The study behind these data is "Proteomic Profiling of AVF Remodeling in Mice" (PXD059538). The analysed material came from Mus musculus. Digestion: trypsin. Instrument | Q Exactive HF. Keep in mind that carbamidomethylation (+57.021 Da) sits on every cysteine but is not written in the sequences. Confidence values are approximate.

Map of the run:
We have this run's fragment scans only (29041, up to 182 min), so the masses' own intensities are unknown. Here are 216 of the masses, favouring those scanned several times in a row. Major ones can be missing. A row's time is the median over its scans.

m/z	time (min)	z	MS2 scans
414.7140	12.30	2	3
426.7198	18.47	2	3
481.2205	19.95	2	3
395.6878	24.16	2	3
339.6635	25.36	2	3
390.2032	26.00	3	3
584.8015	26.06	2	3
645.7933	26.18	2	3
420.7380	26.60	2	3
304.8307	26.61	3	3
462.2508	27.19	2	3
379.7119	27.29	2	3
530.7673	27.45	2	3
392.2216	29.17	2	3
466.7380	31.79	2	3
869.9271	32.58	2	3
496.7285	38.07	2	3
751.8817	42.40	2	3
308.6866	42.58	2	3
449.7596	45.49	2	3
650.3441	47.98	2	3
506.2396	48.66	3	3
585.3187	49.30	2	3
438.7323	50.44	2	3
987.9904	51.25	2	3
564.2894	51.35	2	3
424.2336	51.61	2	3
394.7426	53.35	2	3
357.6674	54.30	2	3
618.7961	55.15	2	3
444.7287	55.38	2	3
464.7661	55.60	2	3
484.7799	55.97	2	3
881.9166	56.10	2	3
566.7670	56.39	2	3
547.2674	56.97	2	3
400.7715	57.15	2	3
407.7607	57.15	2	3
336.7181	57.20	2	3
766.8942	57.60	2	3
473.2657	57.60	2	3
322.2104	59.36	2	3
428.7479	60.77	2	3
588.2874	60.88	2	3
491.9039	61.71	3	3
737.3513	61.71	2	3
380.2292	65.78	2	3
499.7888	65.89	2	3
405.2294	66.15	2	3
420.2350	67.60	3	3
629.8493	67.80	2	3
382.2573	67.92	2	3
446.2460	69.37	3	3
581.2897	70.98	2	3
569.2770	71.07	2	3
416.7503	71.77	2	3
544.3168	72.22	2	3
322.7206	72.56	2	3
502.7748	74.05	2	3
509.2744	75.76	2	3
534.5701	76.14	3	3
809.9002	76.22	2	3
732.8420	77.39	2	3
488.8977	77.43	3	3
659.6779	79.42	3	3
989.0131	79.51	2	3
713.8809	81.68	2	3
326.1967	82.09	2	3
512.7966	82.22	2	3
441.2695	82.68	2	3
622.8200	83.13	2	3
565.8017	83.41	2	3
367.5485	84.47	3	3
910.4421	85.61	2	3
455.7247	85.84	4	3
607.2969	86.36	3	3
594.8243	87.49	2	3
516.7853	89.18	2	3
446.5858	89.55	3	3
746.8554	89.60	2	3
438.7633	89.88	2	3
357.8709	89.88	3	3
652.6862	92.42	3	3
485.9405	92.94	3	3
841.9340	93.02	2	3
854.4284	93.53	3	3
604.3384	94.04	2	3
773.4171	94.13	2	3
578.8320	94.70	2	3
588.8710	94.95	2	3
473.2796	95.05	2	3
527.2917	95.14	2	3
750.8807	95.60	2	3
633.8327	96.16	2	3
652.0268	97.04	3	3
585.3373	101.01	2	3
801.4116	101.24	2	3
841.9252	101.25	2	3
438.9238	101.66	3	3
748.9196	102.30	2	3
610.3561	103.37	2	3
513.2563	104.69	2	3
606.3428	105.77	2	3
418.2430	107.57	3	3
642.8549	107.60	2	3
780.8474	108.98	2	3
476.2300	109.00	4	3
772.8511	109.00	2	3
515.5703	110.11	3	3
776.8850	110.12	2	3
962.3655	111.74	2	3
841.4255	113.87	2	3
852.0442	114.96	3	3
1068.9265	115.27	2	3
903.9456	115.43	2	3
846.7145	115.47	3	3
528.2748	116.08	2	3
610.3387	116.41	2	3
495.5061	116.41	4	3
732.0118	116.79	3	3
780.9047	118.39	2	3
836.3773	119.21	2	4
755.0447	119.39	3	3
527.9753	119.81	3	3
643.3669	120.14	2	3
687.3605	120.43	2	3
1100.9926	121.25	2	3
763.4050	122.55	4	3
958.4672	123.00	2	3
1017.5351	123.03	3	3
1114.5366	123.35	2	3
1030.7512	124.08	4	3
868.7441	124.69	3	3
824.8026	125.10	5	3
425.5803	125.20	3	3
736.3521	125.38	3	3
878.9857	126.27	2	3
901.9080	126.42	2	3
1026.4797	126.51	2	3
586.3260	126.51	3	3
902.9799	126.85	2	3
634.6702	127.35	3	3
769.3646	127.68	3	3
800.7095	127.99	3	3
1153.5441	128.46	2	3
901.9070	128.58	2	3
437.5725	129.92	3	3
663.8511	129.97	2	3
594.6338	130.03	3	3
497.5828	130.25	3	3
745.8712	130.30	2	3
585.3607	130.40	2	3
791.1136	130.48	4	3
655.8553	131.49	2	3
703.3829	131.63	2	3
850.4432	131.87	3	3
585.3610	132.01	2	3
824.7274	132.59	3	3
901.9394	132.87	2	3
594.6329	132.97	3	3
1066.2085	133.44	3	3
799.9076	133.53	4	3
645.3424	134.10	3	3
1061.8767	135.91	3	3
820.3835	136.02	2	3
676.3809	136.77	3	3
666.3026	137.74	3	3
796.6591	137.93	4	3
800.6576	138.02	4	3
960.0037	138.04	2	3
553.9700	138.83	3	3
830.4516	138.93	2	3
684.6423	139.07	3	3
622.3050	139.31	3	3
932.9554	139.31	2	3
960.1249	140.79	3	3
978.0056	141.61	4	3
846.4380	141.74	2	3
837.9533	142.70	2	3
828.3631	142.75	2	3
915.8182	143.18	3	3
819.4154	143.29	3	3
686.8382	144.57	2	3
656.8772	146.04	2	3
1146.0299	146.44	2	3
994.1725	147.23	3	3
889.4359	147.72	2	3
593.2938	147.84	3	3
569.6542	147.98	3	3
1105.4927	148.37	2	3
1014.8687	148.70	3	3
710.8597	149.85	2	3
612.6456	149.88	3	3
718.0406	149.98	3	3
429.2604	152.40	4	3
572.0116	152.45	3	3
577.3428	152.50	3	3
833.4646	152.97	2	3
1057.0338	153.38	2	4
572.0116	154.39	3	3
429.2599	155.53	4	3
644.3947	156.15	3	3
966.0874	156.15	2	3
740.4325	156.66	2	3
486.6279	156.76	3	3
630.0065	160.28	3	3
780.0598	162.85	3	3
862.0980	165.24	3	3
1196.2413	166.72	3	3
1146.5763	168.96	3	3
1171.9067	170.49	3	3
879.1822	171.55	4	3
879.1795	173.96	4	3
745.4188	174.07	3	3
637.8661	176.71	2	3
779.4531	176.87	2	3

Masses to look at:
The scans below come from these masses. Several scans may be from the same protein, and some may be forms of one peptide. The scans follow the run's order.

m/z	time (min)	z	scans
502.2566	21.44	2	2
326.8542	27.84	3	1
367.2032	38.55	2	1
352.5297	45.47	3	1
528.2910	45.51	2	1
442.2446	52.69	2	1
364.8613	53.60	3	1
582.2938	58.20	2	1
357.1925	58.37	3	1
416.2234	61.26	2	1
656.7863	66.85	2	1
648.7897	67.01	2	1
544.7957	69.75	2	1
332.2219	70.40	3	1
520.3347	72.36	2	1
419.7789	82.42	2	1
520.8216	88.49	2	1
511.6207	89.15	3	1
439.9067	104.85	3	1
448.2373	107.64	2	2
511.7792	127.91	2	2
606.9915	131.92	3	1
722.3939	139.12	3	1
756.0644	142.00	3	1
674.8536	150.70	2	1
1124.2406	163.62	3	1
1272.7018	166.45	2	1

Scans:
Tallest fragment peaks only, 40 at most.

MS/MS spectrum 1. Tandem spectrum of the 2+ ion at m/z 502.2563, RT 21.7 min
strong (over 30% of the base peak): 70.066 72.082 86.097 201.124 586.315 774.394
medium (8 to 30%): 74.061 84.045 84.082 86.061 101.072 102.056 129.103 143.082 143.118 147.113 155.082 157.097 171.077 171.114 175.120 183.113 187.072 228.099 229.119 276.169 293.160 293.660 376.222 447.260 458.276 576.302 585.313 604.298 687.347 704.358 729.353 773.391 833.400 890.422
Peptide: LGEQEATQK (confident)
Source protein: AHNAK nucleoprotein 2 (Ahnak2, A0A7N9VR94)
Identified fragments:
* 74.061 = Imm-T
* 84.045 = Imm-E-H2O
* 84.082 = Imm-K-NH3
* 86.097 = Imm-L/I
* 101.072 = Imm-Q
* 102.056 = Imm-E
* 129.103 = y1-H2O
* 143.118 = a2
* 147.113 = y1
* 171.114 = b2
* 376.222 = y3
* 447.260 = y4
* 576.302 = y5
* 687.347 = y6-NH3
* 704.358 = y6
* 729.353 = b7
* 833.400 = y7
* 890.422 = y8

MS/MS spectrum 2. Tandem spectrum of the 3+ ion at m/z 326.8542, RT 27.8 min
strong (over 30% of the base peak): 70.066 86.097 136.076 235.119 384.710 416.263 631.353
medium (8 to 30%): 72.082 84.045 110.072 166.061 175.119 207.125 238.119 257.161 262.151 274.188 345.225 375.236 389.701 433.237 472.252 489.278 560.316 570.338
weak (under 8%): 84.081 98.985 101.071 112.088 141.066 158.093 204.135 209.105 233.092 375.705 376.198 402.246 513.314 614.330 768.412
Peptide: LPHAGTQVR (confident)
Source protein: Integrin alpha-6 (Itga6, Q61739)
Identified fragments:
* 70.066 = Imm-P
* 72.082 = Imm-V
* 84.045 = Imm-Q-NH3
* 86.097 = Imm-L/I
* 101.071 = Imm-Q
* 110.072 = Imm-H
* 112.088 = Imm-R-NH3
* 158.093 = y1-NH3
* 175.119 = y1
* 207.125 = int(PH-CO)
* 209.105 = int(HA)
* 235.119 = int(PH)
* 257.161 = y2-NH3
* 274.188 = y2
* 375.705 = y7-H2O(2+)
* 376.198 = y7-NH3(2+)
* 384.710 = y7(2+)
* 402.246 = y3
* 433.237 = y8(2+)
* 560.316 = y5
* 614.330 = y6-NH3
* 631.353 = y6
* 768.412 = y7

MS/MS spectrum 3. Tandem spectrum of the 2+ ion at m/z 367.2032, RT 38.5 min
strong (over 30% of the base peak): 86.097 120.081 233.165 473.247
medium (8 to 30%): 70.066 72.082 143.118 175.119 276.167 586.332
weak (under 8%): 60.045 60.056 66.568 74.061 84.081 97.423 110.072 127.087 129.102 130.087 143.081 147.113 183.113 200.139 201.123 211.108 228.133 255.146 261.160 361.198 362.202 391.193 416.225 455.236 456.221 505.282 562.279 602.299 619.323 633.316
Peptide: FLGSGPR (likely)
Source protein: Fumarate hydratase, mitochondrial (Fh, P97807), if the peptide is right
Identified fragments:
* 60.045 = Imm-S
* 70.066 = Imm-P
* 86.097 = Imm-L/I
* 120.081 = Imm-F
* 175.119 = y1
* 233.165 = a2
* 255.146 = y2-NH3
* 261.160 = b2
* 416.225 = y4
* 455.236 = y5-H2O
* 456.221 = y5-NH3
* 473.247 = y5
* 586.332 = y6

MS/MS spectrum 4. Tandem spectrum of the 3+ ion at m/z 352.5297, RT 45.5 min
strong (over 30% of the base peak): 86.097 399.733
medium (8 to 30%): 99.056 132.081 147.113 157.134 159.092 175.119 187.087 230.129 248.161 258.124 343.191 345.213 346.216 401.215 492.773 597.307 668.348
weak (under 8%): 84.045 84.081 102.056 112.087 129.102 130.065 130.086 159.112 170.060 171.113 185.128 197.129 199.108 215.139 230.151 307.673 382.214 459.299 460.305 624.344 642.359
Peptide: AWLAGRPER (confident)
Source protein: Platelet glycoprotein Ib beta chain (Gp1bb, P56400)
Identified fragments:
* 84.045 = Imm-E-H2O
* 86.097 = Imm-L/I
* 102.056 = Imm-E
* 112.087 = Imm-R-NH3
* 157.134 = int(LA-CO)
* 159.092 = Imm-W
* 175.119 = y1
* 185.128 = int(LA)
* 230.129 = a2
* 258.124 = b2
* 307.673 = y5(2+)
* 343.191 = y6(2+)
* 399.733 = y7(2+)
* 401.215 = y3
* 492.773 = y8(2+)
* 597.307 = y5-NH3
* 668.348 = y6-NH3

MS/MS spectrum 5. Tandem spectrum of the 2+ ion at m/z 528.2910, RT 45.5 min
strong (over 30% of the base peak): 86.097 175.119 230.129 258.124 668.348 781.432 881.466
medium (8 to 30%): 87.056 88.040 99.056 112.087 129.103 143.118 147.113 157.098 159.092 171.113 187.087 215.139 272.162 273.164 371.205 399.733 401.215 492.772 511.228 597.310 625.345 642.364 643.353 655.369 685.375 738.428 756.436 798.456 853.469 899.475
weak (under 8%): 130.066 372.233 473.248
The same neutral mass as scan 4, at another charge and at about the same time. The peaks in common include scan 4's b2, y1, y3, y7(2+) and y8(2+).
Peptide: AWLAGRPER (confident)
Source protein: Platelet glycoprotein Ib beta chain (Gp1bb, P56400)
Identified fragments:
* 86.097 = Imm-L/I
* 112.087 = Imm-R-NH3
* 159.092 = Imm-W
* 175.119 = y1
* 230.129 = a2
* 258.124 = b2
* 371.205 = b3
* 399.733 = y7(2+)
* 401.215 = y3
* 492.772 = y8(2+)
* 597.310 = y5-NH3
* 655.369 = b6
* 668.348 = y6-NH3
* 685.375 = y6
* 781.432 = y7-NH3
* 798.456 = y7
* 853.469 = a8
* 881.466 = b8

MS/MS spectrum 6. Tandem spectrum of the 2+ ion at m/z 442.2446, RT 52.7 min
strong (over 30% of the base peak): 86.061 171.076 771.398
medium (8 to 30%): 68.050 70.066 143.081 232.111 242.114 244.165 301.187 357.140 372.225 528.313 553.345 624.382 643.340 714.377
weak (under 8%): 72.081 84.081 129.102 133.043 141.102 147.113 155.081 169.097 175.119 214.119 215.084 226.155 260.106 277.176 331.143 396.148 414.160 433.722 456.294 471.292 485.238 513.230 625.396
Peptide: CVAPPALR (probable)
Source protein: Platelet glycoprotein Ib beta chain (Gp1bb, P56400)
Identified fragments:
* 70.066 = Imm-P
* 72.081 = Imm-V
* 133.043 = a1
* 175.119 = y1
* 232.111 = a2
* 260.106 = b2
* 277.176 = y5(2+)
* 331.143 = b3
* 456.294 = y4
* 553.345 = y5
* 624.382 = y6

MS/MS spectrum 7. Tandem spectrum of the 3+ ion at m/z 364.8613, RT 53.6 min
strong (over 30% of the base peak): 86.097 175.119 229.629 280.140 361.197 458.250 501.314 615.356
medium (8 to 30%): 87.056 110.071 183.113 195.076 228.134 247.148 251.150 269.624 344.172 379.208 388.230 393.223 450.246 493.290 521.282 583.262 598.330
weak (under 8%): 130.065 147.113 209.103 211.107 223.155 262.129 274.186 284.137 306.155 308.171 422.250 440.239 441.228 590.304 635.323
Peptide: AAHLGANPWR (confident)
Source protein: Platelet glycoprotein Ib beta chain (Gp1bb, P56400)
Identified fragments:
* 86.097 = Imm-L/I
* 87.056 = Imm-N
* 110.071 = Imm-H
* 175.119 = y1
* 209.103 = int(AH)
* 223.155 = int(HL-CO)
* 229.629 = y3(2+)
* 251.150 = int(HL)
* 262.129 = b3-H2O
* 280.140 = b3
* 284.137 = int(PW)
* 308.171 = int(HLG)
* 344.172 = y2-NH3
* 361.197 = y2
* 379.208 = int(AHLG)
* 393.223 = b4
* 422.250 = a5
* 440.239 = y3-H2O
* 441.228 = y3-NH3
* 450.246 = b5
* 458.250 = y3
* 493.290 = a6
* 521.282 = b6
* 635.323 = b7

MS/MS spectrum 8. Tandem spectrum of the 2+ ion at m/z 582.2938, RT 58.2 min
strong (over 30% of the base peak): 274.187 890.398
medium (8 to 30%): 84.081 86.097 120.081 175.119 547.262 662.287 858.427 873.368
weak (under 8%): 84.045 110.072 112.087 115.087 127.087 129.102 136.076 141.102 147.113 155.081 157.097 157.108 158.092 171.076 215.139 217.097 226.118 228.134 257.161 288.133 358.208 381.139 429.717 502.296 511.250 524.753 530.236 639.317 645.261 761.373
Peptide: RFQDDLDVR (confident)
Source protein: Ras GTPase-activating protein 3 (Rasa3, Q60790)
Identified fragments:
* 84.045 = Imm-Q-NH3
* 86.097 = Imm-L/I
* 112.087 = Imm-R-NH3
* 120.081 = Imm-F
* 157.108 = y1-H2O
* 158.092 = y1-NH3
* 175.119 = y1
* 257.161 = y2-NH3
* 274.187 = y2
* 502.296 = y4
* 530.236 = b4-NH3
* 547.262 = b4
* 645.261 = b5-NH3
* 662.287 = b5
* 873.368 = b7-NH3
* 890.398 = b7

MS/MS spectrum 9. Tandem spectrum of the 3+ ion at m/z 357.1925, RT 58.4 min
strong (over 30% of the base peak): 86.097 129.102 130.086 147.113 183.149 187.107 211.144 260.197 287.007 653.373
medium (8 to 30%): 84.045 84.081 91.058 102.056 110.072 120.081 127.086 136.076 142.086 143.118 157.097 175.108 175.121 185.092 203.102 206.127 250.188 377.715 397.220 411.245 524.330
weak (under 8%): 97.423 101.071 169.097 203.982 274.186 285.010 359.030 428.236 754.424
Peptide: DVTTELHVR (confident)
Source protein: AHNAK nucleoprotein 2 (Ahnak2, A0A7N9VR94)
Identified fragments:
* 84.045 = Imm-E-H2O
* 86.097 = Imm-L/I
* 102.056 = Imm-E
* 110.072 = Imm-H
* 175.121 = y1
* 187.107 = a2
* 206.127 = y3(2+)
* 274.186 = y2
* 377.715 = y6(2+)
* 411.245 = y3
* 428.236 = y7(2+)
* 524.330 = y4
* 653.373 = y5
* 754.424 = y6

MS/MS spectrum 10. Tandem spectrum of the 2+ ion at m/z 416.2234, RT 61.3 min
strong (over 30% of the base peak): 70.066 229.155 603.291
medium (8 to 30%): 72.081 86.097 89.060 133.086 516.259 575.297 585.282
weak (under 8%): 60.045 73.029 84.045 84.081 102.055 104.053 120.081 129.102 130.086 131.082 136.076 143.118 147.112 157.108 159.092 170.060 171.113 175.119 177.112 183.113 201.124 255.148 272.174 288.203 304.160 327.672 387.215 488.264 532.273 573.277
Peptide: RMVESPL (probable)
Source protein: Urea transporter 1 (Slc14a1, Q8VHL0)
Identified fragments:
* 60.045 = Imm-S
* 70.066 = Imm-P
* 72.081 = Imm-V
* 84.045 = Imm-E-H2O
* 86.097 = Imm-L/I
* 102.055 = Imm-E
* 104.053 = Imm-M
* 229.155 = y2
* 387.215 = b3
* 488.264 = a4
* 516.259 = b4
* 575.297 = a5
* 585.282 = b5-H2O
* 603.291 = b5

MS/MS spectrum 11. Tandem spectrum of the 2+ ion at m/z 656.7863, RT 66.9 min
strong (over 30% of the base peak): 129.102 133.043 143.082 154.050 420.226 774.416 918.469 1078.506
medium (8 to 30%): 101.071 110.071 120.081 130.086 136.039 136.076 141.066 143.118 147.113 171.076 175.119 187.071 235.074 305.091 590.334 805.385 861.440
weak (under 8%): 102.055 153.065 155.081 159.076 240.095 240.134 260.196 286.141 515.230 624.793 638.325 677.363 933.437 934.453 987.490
Peptide: SM[Oxidation]CGSPSGICLK (confident)
Source protein: Integrin alpha-6 (Itga6, Q61739)
Identified fragments:
* 129.102 = y1-H2O
* 130.086 = y1-NH3
* 133.043 = Imm-C(cam)
* 147.113 = y1
* 171.076 = b2-CH4SO
* 235.074 = b2
* 260.196 = y2
* 305.091 = int(CGS)
* 420.226 = y3
* 515.230 = int(PSGIC)
* 590.334 = y5
* 677.363 = y6
* 774.416 = y7
* 861.440 = y8
* 918.469 = y9
* 1078.506 = y10

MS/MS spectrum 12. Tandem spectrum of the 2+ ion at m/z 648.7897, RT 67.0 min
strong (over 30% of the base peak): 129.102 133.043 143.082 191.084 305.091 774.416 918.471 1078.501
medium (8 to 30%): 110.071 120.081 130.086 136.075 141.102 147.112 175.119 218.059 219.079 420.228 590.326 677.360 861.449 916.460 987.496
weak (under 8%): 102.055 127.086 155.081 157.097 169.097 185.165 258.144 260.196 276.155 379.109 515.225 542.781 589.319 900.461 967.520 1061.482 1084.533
Compared with scan 11, the neutral mass is about 15.99 Da lighter. Shared peaks include scan 11's y2, y3, y5, y6, y7, y8, y9 and y10. Moved by the same mass: scan 11's b2 to 219.079.
Peptide: SMCGSPSGICLK (confident)
Source protein: Integrin alpha-6 (Itga6, Q61739)
Identified fragments:
* 129.102 = y1-H2O
* 130.086 = y1-NH3
* 133.043 = Imm-C(cam)
* 147.112 = y1
* 191.084 = a2
* 218.059 = int(CG)
* 219.079 = b2
* 258.144 = int(SGI)
* 260.196 = y2
* 305.091 = int(CGS)
* 379.109 = b3
* 420.228 = y3
* 515.225 = int(PSGIC)
* 590.326 = y5
* 677.360 = y6
* 774.416 = y7
* 861.449 = y8
* 900.461 = y9-H2O
* 918.471 = y9
* 1061.482 = y10-NH3
* 1078.501 = y10

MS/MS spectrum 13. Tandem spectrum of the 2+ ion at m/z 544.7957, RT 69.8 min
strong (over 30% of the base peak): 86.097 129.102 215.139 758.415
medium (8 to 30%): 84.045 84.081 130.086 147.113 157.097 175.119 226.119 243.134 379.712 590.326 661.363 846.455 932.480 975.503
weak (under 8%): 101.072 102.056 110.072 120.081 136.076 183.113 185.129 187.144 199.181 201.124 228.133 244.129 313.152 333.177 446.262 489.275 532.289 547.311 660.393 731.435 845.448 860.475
Peptide: LEGELTLADK (confident)
Source protein: AHNAK nucleoprotein 2 (Ahnak2, A0A7N9VR94)
Identified fragments:
* 84.045 = Imm-E-H2O
* 84.081 = Imm-K-NH3
* 86.097 = Imm-L/I
* 102.056 = Imm-E
* 129.102 = y1-H2O
* 130.086 = y1-NH3
* 147.113 = y1
* 185.129 = int(LA)
* 215.139 = a2
* 243.134 = b2
* 244.129 = y2-H2O
* 333.177 = y3
* 446.262 = y4
* 547.311 = y5
* 660.393 = y6
* 846.455 = y8
* 975.503 = y9

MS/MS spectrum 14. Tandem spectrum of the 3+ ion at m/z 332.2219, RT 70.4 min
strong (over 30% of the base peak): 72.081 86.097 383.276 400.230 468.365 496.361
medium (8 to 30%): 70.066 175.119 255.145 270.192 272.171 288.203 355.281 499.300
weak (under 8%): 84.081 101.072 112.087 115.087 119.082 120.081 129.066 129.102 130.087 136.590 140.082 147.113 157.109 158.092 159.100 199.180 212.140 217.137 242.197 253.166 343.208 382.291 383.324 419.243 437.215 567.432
Peptide: RLLLVGAPR (confident)
Source protein: Integrin alpha-6 (Itga6, Q61739)
Identified fragments:
* 70.066 = Imm-P
* 72.081 = Imm-V
* 86.097 = Imm-L/I
* 101.072 = int(GA-CO)
* 112.087 = Imm-R-NH3
* 129.066 = int(GA)
* 136.590 = y2(2+)
* 157.109 = y1-H2O
* 158.092 = y1-NH3
* 175.119 = y1
* 242.197 = a2
* 253.166 = b2-NH3
* 255.145 = y2-NH3
* 270.192 = b2
* 272.171 = y2
* 343.208 = y3
* 355.281 = a3
* 383.276 = b3
* 400.230 = y4
* 468.365 = a4
* 496.361 = b4
* 499.300 = y5

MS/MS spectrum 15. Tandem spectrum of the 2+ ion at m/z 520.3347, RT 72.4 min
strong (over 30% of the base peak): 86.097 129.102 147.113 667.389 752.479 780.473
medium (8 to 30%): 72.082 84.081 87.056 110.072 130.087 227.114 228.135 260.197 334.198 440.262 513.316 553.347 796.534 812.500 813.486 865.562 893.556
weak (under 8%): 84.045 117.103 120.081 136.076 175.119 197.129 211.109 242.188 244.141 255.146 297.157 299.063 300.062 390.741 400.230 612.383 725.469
Peptide: SRPVINILK (confident)
Source protein: Integrin alpha-6 (Itga6, Q61739)
Identified fragments:
* 72.082 = Imm-V
* 84.081 = Imm-K-NH3
* 86.097 = Imm-L/I
* 87.056 = Imm-N
* 129.102 = y1-H2O
* 130.087 = y1-NH3
* 147.113 = y1
* 197.129 = int(PV)
* 227.114 = b2-NH3
* 228.135 = int(IN)
* 242.188 = y2-H2O
* 244.141 = b2
* 260.197 = y2
* 334.198 = b6(2+)
* 390.741 = b7(2+)
* 440.262 = b4
* 553.347 = b5
* 667.389 = b6
* 752.479 = a7
* 780.473 = b7
* 796.534 = y7
* 865.562 = a8
* 893.556 = b8

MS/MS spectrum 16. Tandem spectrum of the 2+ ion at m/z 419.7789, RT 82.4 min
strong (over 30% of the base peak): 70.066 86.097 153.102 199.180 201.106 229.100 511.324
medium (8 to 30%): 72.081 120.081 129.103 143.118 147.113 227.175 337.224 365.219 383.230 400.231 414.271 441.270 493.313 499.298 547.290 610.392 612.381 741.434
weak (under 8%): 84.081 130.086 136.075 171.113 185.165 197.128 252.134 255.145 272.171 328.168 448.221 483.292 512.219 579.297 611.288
Relative to scan 14, the neutral mass is about 156.10 Da lighter. The peaks in common include scan 14's y2, y4 and y5. Moved by the same mass: scan 14's b3 to 227.175 (b2 here).
Peptide: LLLVGAPR (probable)
Source protein: Integrin alpha-6 (Itga6, Q61739)
Identified fragments:
* 70.066 = Imm-P
* 72.081 = Imm-V
* 86.097 = Imm-L/I
* 199.180 = a2
* 227.175 = b2
* 255.145 = y2-NH3
* 272.171 = y2
* 400.231 = y4
* 499.298 = y5
* 612.381 = y6

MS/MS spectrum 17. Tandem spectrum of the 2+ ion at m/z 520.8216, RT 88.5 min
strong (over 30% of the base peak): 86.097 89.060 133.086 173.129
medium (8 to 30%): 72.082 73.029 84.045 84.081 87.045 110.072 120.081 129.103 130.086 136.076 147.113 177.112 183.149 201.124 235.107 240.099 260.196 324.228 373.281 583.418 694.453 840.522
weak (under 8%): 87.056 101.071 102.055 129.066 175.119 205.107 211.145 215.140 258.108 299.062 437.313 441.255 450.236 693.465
Peptide: SIEQPILLK (confident)
Source protein: Ras GTPase-activating protein 3 (Rasa3, Q60790)
Identified fragments:
* 84.045 = Imm-E-H2O
* 84.081 = Imm-K-NH3
* 86.097 = Imm-L/I
* 101.071 = Imm-Q
* 102.055 = Imm-E
* 129.103 = y1-H2O
* 130.086 = y1-NH3
* 147.113 = y1
* 173.129 = a2
* 183.149 = int(PI-CO)
* 201.124 = b2
* 211.145 = int(PI)
* 240.099 = int(EQ-H2O)
* 258.108 = int(EQ)
* 260.196 = y2
* 324.228 = int(PIL)
* 373.281 = y3
* 437.313 = int(PILL)
* 583.418 = y5
* 694.453 = y6-NH3
* 840.522 = y7

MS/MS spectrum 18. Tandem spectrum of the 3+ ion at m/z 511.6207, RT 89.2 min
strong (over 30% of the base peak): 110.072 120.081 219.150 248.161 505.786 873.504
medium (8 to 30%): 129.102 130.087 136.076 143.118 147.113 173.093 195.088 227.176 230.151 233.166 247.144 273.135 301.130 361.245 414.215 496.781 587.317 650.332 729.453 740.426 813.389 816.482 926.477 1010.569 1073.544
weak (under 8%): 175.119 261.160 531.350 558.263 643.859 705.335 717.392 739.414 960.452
Peptide: VFIYHGSPTGIITK (confident)
Source protein: Integrin alpha-6 (Itga6, Q61739)
Identified fragments:
* 110.072 = Imm-H
* 120.081 = Imm-F
* 129.102 = y1-H2O
* 130.087 = y1-NH3
* 136.076 = Imm-Y
* 147.113 = y1
* 195.088 = int(HG)
* 219.150 = a2
* 227.176 = int(II)
* 230.151 = y2-H2O
* 233.166 = int(FI-CO)
* 247.144 = b2
* 248.161 = y2
* 261.160 = int(FI)
* 273.135 = int(YH-CO)
* 301.130 = int(YH)
* 361.245 = y3
* 414.215 = int(IYH)
* 496.781 = y10-H2O(2+)
* 505.786 = y10(2+)
* 531.350 = y5
* 587.317 = y11(2+)
* 643.859 = y12(2+)
* 717.392 = y13(2+)
* 729.453 = y7
* 816.482 = y8
* 873.504 = y9
* 1010.569 = y10

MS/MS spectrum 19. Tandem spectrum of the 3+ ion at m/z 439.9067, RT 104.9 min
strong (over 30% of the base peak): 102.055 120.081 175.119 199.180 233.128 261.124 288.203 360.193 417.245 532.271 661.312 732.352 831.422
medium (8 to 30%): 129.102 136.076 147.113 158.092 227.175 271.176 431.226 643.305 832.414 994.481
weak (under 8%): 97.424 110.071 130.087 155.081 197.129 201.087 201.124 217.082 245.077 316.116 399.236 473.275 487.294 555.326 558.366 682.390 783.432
Peptide: LLPYVAEDELR (confident)
Source protein: Platelet glycoprotein Ib beta chain (Gp1bb, P56400)
Identified fragments:
* 102.055 = Imm-E
* 136.076 = Imm-Y
* 158.092 = y1-NH3
* 175.119 = y1
* 199.180 = a2
* 201.087 = int(AE)
* 217.082 = int(ED-CO)
* 227.175 = b2
* 233.128 = int(PY-CO)
* 245.077 = int(ED)
* 261.124 = int(PY)
* 271.176 = y2-NH3
* 288.203 = y2
* 316.116 = int(AED)
* 360.193 = int(PYV)
* 399.236 = y3-H2O
* 417.245 = y3
* 431.226 = int(PYVA)
* 473.275 = int(LPYV)
* 487.294 = b4
* 532.271 = y4
* 643.305 = y5-H2O
* 661.312 = y5
* 732.352 = y6
* 831.422 = y7
* 994.481 = y8

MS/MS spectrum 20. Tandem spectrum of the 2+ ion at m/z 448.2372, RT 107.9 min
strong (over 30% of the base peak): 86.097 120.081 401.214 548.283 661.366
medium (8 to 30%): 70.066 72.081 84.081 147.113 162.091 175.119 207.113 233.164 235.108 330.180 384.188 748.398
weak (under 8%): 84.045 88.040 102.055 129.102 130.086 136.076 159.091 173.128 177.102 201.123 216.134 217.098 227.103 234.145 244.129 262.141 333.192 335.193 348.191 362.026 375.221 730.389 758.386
Peptide: FSLFPER (confident)
Source protein: Integrin alpha-6 (Itga6, Q61739)
Identified fragments:
* 70.066 = Imm-P
* 84.045 = Imm-E-H2O
* 86.097 = Imm-L/I
* 102.055 = Imm-E
* 120.081 = Imm-F
* 173.128 = int(SL-CO)
* 175.119 = y1
* 201.123 = int(SL)
* 207.113 = a2
* 217.098 = b2-H2O
* 227.103 = int(PE)
* 235.108 = b2
* 330.180 = b3-H2O
* 348.191 = b3
* 384.188 = y3-NH3
* 401.214 = y3
* 548.283 = y4
* 661.366 = y5
* 730.389 = y6-H2O
* 748.398 = y6

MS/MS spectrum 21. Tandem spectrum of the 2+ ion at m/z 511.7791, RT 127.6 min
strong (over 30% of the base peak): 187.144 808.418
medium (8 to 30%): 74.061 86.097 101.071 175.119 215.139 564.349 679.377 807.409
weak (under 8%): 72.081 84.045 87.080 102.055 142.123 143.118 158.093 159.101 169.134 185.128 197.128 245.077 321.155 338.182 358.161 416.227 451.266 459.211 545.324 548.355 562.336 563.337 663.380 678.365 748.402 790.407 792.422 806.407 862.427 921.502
Peptide: TLHVEEVVP (likely) or TLYEVLER (unlikely)
Source protein: Glycine--tRNA ligase (Gars1, Q9CZD3), if the peptide is right
Identified fragments under the best match:
* 72.081 = Imm-V
* 74.061 = a1
* 84.045 = Imm-E-H2O
* 86.097 = Imm-L/I
* 102.055 = Imm-E
* 187.144 = a2
* 197.128 = b2-H2O
* 215.139 = b2
* 358.161 = int(VEE)
* 451.266 = b4
* 790.407 = b7-H2O
* 808.418 = b7
* 921.502 = y8

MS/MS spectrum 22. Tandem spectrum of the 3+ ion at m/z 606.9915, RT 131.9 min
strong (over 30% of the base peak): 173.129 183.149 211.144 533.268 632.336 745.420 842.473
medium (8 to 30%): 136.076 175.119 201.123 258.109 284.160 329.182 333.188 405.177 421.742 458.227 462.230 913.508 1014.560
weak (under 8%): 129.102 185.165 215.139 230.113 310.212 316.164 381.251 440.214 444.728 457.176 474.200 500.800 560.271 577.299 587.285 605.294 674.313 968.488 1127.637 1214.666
Peptide: SIQEFSLTAPLVAESAR (confident)
Source protein: Platelet glycoprotein Ib beta chain (Gp1bb, P56400)
Identified fragments:
* 173.129 = a2
* 175.119 = y1
* 183.149 = int(PL-CO)
* 201.123 = b2
* 211.144 = int(PL)
* 215.139 = int(LT)
* 230.113 = int(QE-CO)
* 258.109 = int(QE)
* 310.212 = int(PLV)
* 316.164 = y3-NH3
* 329.182 = b3
* 333.188 = y3
* 381.251 = int(APLV)
* 405.177 = int(QEF)
* 421.742 = y8(2+)
* 440.214 = b4-H2O
* 458.227 = b4
* 462.230 = y4
* 533.268 = y5
* 577.299 = a5
* 587.285 = b5-H2O
* 605.294 = b5
* 632.336 = y6
* 674.313 = b6-H2O
* 745.420 = y7
* 842.473 = y8
* 913.508 = y9
* 1014.560 = y10
* 1127.637 = y11
* 1214.666 = y12

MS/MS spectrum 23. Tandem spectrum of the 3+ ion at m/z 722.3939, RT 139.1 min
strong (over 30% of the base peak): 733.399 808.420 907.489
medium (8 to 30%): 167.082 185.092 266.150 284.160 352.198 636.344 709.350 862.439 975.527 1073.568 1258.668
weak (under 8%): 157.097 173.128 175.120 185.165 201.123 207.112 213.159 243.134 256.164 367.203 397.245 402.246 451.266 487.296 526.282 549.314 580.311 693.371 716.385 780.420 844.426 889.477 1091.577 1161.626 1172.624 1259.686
Peptide: TLHVEEVVPSVIEPSFGLGR (confident)
Source protein: Glycine--tRNA ligase (Gars1, Q9CZD3)
Identified fragments:
* 157.097 = int(PS-CO)
* 167.082 = int(PS-H2O)
* 175.120 = y1
* 185.092 = int(PS)
* 185.165 = int(VI-CO)
* 213.159 = int(VI)
* 243.134 = int(IE)
* 266.150 = int(VPS-H2O)
* 284.160 = int(VPS)
* 352.198 = b3
* 367.203 = y7(2+)
* 397.245 = int(PSVI)
* 402.246 = y4
* 451.266 = b4
* 549.314 = y5
* 580.311 = b5
* 636.344 = y6
* 709.350 = b6
* 716.385 = precursor-H2O(3+)
* 733.399 = y7
* 780.420 = a7
* 808.420 = b7
* 844.426 = y8-H2O
* 862.439 = y8
* 889.477 = b8-H2O
* 907.489 = b8
* 975.527 = y9
* 1073.568 = b10-H2O
* 1091.577 = b10
* 1161.626 = y11
* 1172.624 = b11-H2O
* 1258.668 = y12

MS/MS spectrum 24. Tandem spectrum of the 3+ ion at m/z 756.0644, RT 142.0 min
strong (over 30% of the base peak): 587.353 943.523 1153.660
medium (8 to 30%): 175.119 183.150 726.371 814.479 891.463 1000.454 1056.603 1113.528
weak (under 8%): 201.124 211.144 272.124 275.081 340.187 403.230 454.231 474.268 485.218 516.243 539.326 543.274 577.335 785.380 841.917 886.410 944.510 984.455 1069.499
Peptide: SKGDQPLCNIPIENILAVER (confident)
Source protein: Ras GTPase-activating protein 3 (Rasa3, Q60790)
Identified fragments:
* 175.119 = y1
* 183.150 = int(PL-CO)
* 211.144 = int(PL)
* 275.081 = int(CN)
* 340.187 = int(PIE)
* 403.230 = y3
* 454.231 = int(DQPL)
* 474.268 = y4
* 485.218 = int(PLCN)
* 516.243 = b5
* 577.335 = y10(2+)
* 587.353 = y5
* 814.479 = y7
* 886.410 = b8
* 943.523 = y8
* 1000.454 = b9
* 1056.603 = y9
* 1113.528 = b10
* 1153.660 = y10

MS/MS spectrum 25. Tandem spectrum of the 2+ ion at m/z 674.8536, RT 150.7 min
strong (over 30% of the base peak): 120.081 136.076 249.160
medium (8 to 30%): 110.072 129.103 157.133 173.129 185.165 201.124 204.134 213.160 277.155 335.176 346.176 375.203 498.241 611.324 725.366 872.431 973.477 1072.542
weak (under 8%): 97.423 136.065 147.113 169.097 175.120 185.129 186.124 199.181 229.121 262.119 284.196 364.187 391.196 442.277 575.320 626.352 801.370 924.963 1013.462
Peptide: IYSLFNLYMGK (confident)
Source protein: Ras GTPase-activating protein 3 (Rasa3, Q60790)
Identified fragments:
* 120.081 = Imm-F
* 129.103 = y1-H2O
* 136.076 = Imm-Y
* 147.113 = y1
* 173.129 = int(SL-CO)
* 186.124 = y2-H2O
* 201.124 = int(SL)
* 204.134 = y2
* 249.160 = a2
* 262.119 = int(FN)
* 277.155 = b2
* 335.176 = y3
* 346.176 = b3-H2O
* 364.187 = b3
* 375.203 = int(LFN)
* 391.196 = int(NLY)
* 498.241 = y4
* 611.324 = y5
* 725.366 = y6
* 872.431 = y7
* 1072.542 = y9

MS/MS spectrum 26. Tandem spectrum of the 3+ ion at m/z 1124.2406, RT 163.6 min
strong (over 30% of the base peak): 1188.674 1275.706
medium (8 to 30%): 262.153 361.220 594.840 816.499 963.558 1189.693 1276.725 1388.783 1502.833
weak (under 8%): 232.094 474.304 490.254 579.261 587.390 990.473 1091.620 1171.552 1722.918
Peptide: SGSISSTELQQALSQMGYNLSPQFTQLLVSR (probable)
Source protein: Peflin (Pef1, Q8BFY6)
Identified fragments:
* 232.094 = b3
* 262.153 = y2
* 361.220 = y3
* 474.304 = y4
* 587.390 = y5
* 594.840 = y10(2+)
* 816.499 = y7
* 963.558 = y8
* 990.473 = b10
* 1091.620 = y9
* 1171.552 = b12-H2O
* 1188.674 = y10
* 1275.706 = y11
* 1388.783 = y12
* 1502.833 = y13
* 1722.918 = y15

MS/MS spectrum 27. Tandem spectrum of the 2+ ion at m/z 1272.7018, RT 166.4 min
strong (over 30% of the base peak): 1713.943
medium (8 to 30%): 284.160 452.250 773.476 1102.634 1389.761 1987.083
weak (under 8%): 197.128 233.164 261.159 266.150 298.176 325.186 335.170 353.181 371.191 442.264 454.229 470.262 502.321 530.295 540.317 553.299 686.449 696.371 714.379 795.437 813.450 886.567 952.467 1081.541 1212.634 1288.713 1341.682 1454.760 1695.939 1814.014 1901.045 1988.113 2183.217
Peptide: LFTPVSSVPNITWSELSALELLK (confident)
Source protein: Urea transporter 1 (Slc14a1, Q8VHL0)
Identified fragments:
* 197.128 = int(PV)
* 233.164 = a2
* 261.159 = b2
* 266.150 = int(PVS-H2O)
* 284.160 = int(PVS)
* 298.176 = int(TPV)
* 325.186 = int(PNI)
* 371.191 = int(PVSS)
* 470.262 = int(PVSSV)
* 502.321 = y4
* 540.317 = b5-H2O
* 686.449 = y6
* 714.379 = b7-H2O
* 773.476 = y7
* 813.450 = b8-H2O
* 886.567 = y8
* 1102.634 = y10
* 1288.713 = y11
* 1389.761 = y12
* 1695.939 = y15-H2O
* 1713.943 = y15
* 1987.083 = y18

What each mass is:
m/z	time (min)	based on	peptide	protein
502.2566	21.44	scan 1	LGEQEATQK	Ahnak2
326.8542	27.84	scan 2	LPHAGTQVR	Itga6
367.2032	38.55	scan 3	FLGSGPR (uncertain)	Fh, if the peptide is right
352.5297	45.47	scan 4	AWLAGRPER	Gp1bb
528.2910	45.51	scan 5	AWLAGRPER	Gp1bb
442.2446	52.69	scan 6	CVAPPALR	Gp1bb
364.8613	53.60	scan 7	AAHLGANPWR	Gp1bb
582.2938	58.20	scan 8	RFQDDLDVR	Rasa3
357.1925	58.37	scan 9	DVTTELHVR	Ahnak2
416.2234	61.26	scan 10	RMVESPL	Slc14a1
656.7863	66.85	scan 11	SM[Oxidation]CGSPSGICLK	Itga6
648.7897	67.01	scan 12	SMCGSPSGICLK	Itga6
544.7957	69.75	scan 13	LEGELTLADK	Ahnak2
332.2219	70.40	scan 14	RLLLVGAPR	Itga6
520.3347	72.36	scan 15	SRPVINILK	Itga6
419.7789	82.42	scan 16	LLLVGAPR	Itga6
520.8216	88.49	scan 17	SIEQPILLK	Rasa3
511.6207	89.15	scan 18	VFIYHGSPTGIITK	Itga6
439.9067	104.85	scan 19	LLPYVAEDELR	Gp1bb
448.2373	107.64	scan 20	FSLFPER	Itga6
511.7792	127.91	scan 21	TLHVEEVVP (uncertain)	Gars1, if the peptide is right
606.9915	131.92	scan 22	SIQEFSLTAPLVAESAR	Gp1bb
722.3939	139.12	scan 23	TLHVEEVVPSVIEPSFGLGR	Gars1
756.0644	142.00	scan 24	SKGDQPLCNIPIENILAVER	Rasa3
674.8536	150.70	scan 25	IYSLFNLYMGK	Rasa3
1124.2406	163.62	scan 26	SGSISSTELQQALSQMGYNLSPQFTQLLVSR	Pef1
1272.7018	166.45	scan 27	LFTPVSSVPNITWSELSALELLK	Slc14a1

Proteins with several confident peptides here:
- Scans 1, 9 and 13: 3 peptides of AHNAK nucleoprotein 2 (Ahnak2, A0A7N9VR94). These scans cover residues 476-485, 2823-2831 and 2938-2946 of its 3501 residues.
- Scans 2, 11, 12, 14, 15, 16, 18 and 20: 7 peptides of Integrin alpha-6 (Itga6, Q61739). These scans cover residues 60-68, 407-420, 464-472, 487-498, 915-921 and 990-998 of its 1091 residues.
- Scans 4, 5, 6, 7, 19 and 22: 5 peptides of Platelet glycoprotein Ib beta chain (Gp1bb, P56400). These scans cover residues 83-92, 102-110, 118-125, 128-138 and 186-202 of its 206 residues.
- Scans 8, 17, 24 and 25: 4 peptides of Ras GTPase-activating protein 3 (Rasa3, Q60790). These scans cover residues 466-474, 571-579, 615-634 and 733-743 of its 834 residues.
- Scans 10 and 27: 2 peptides of Urea transporter 1 (Slc14a1, Q8VHL0). These scans cover residues 197-219 and 378-384 of its 384 residues.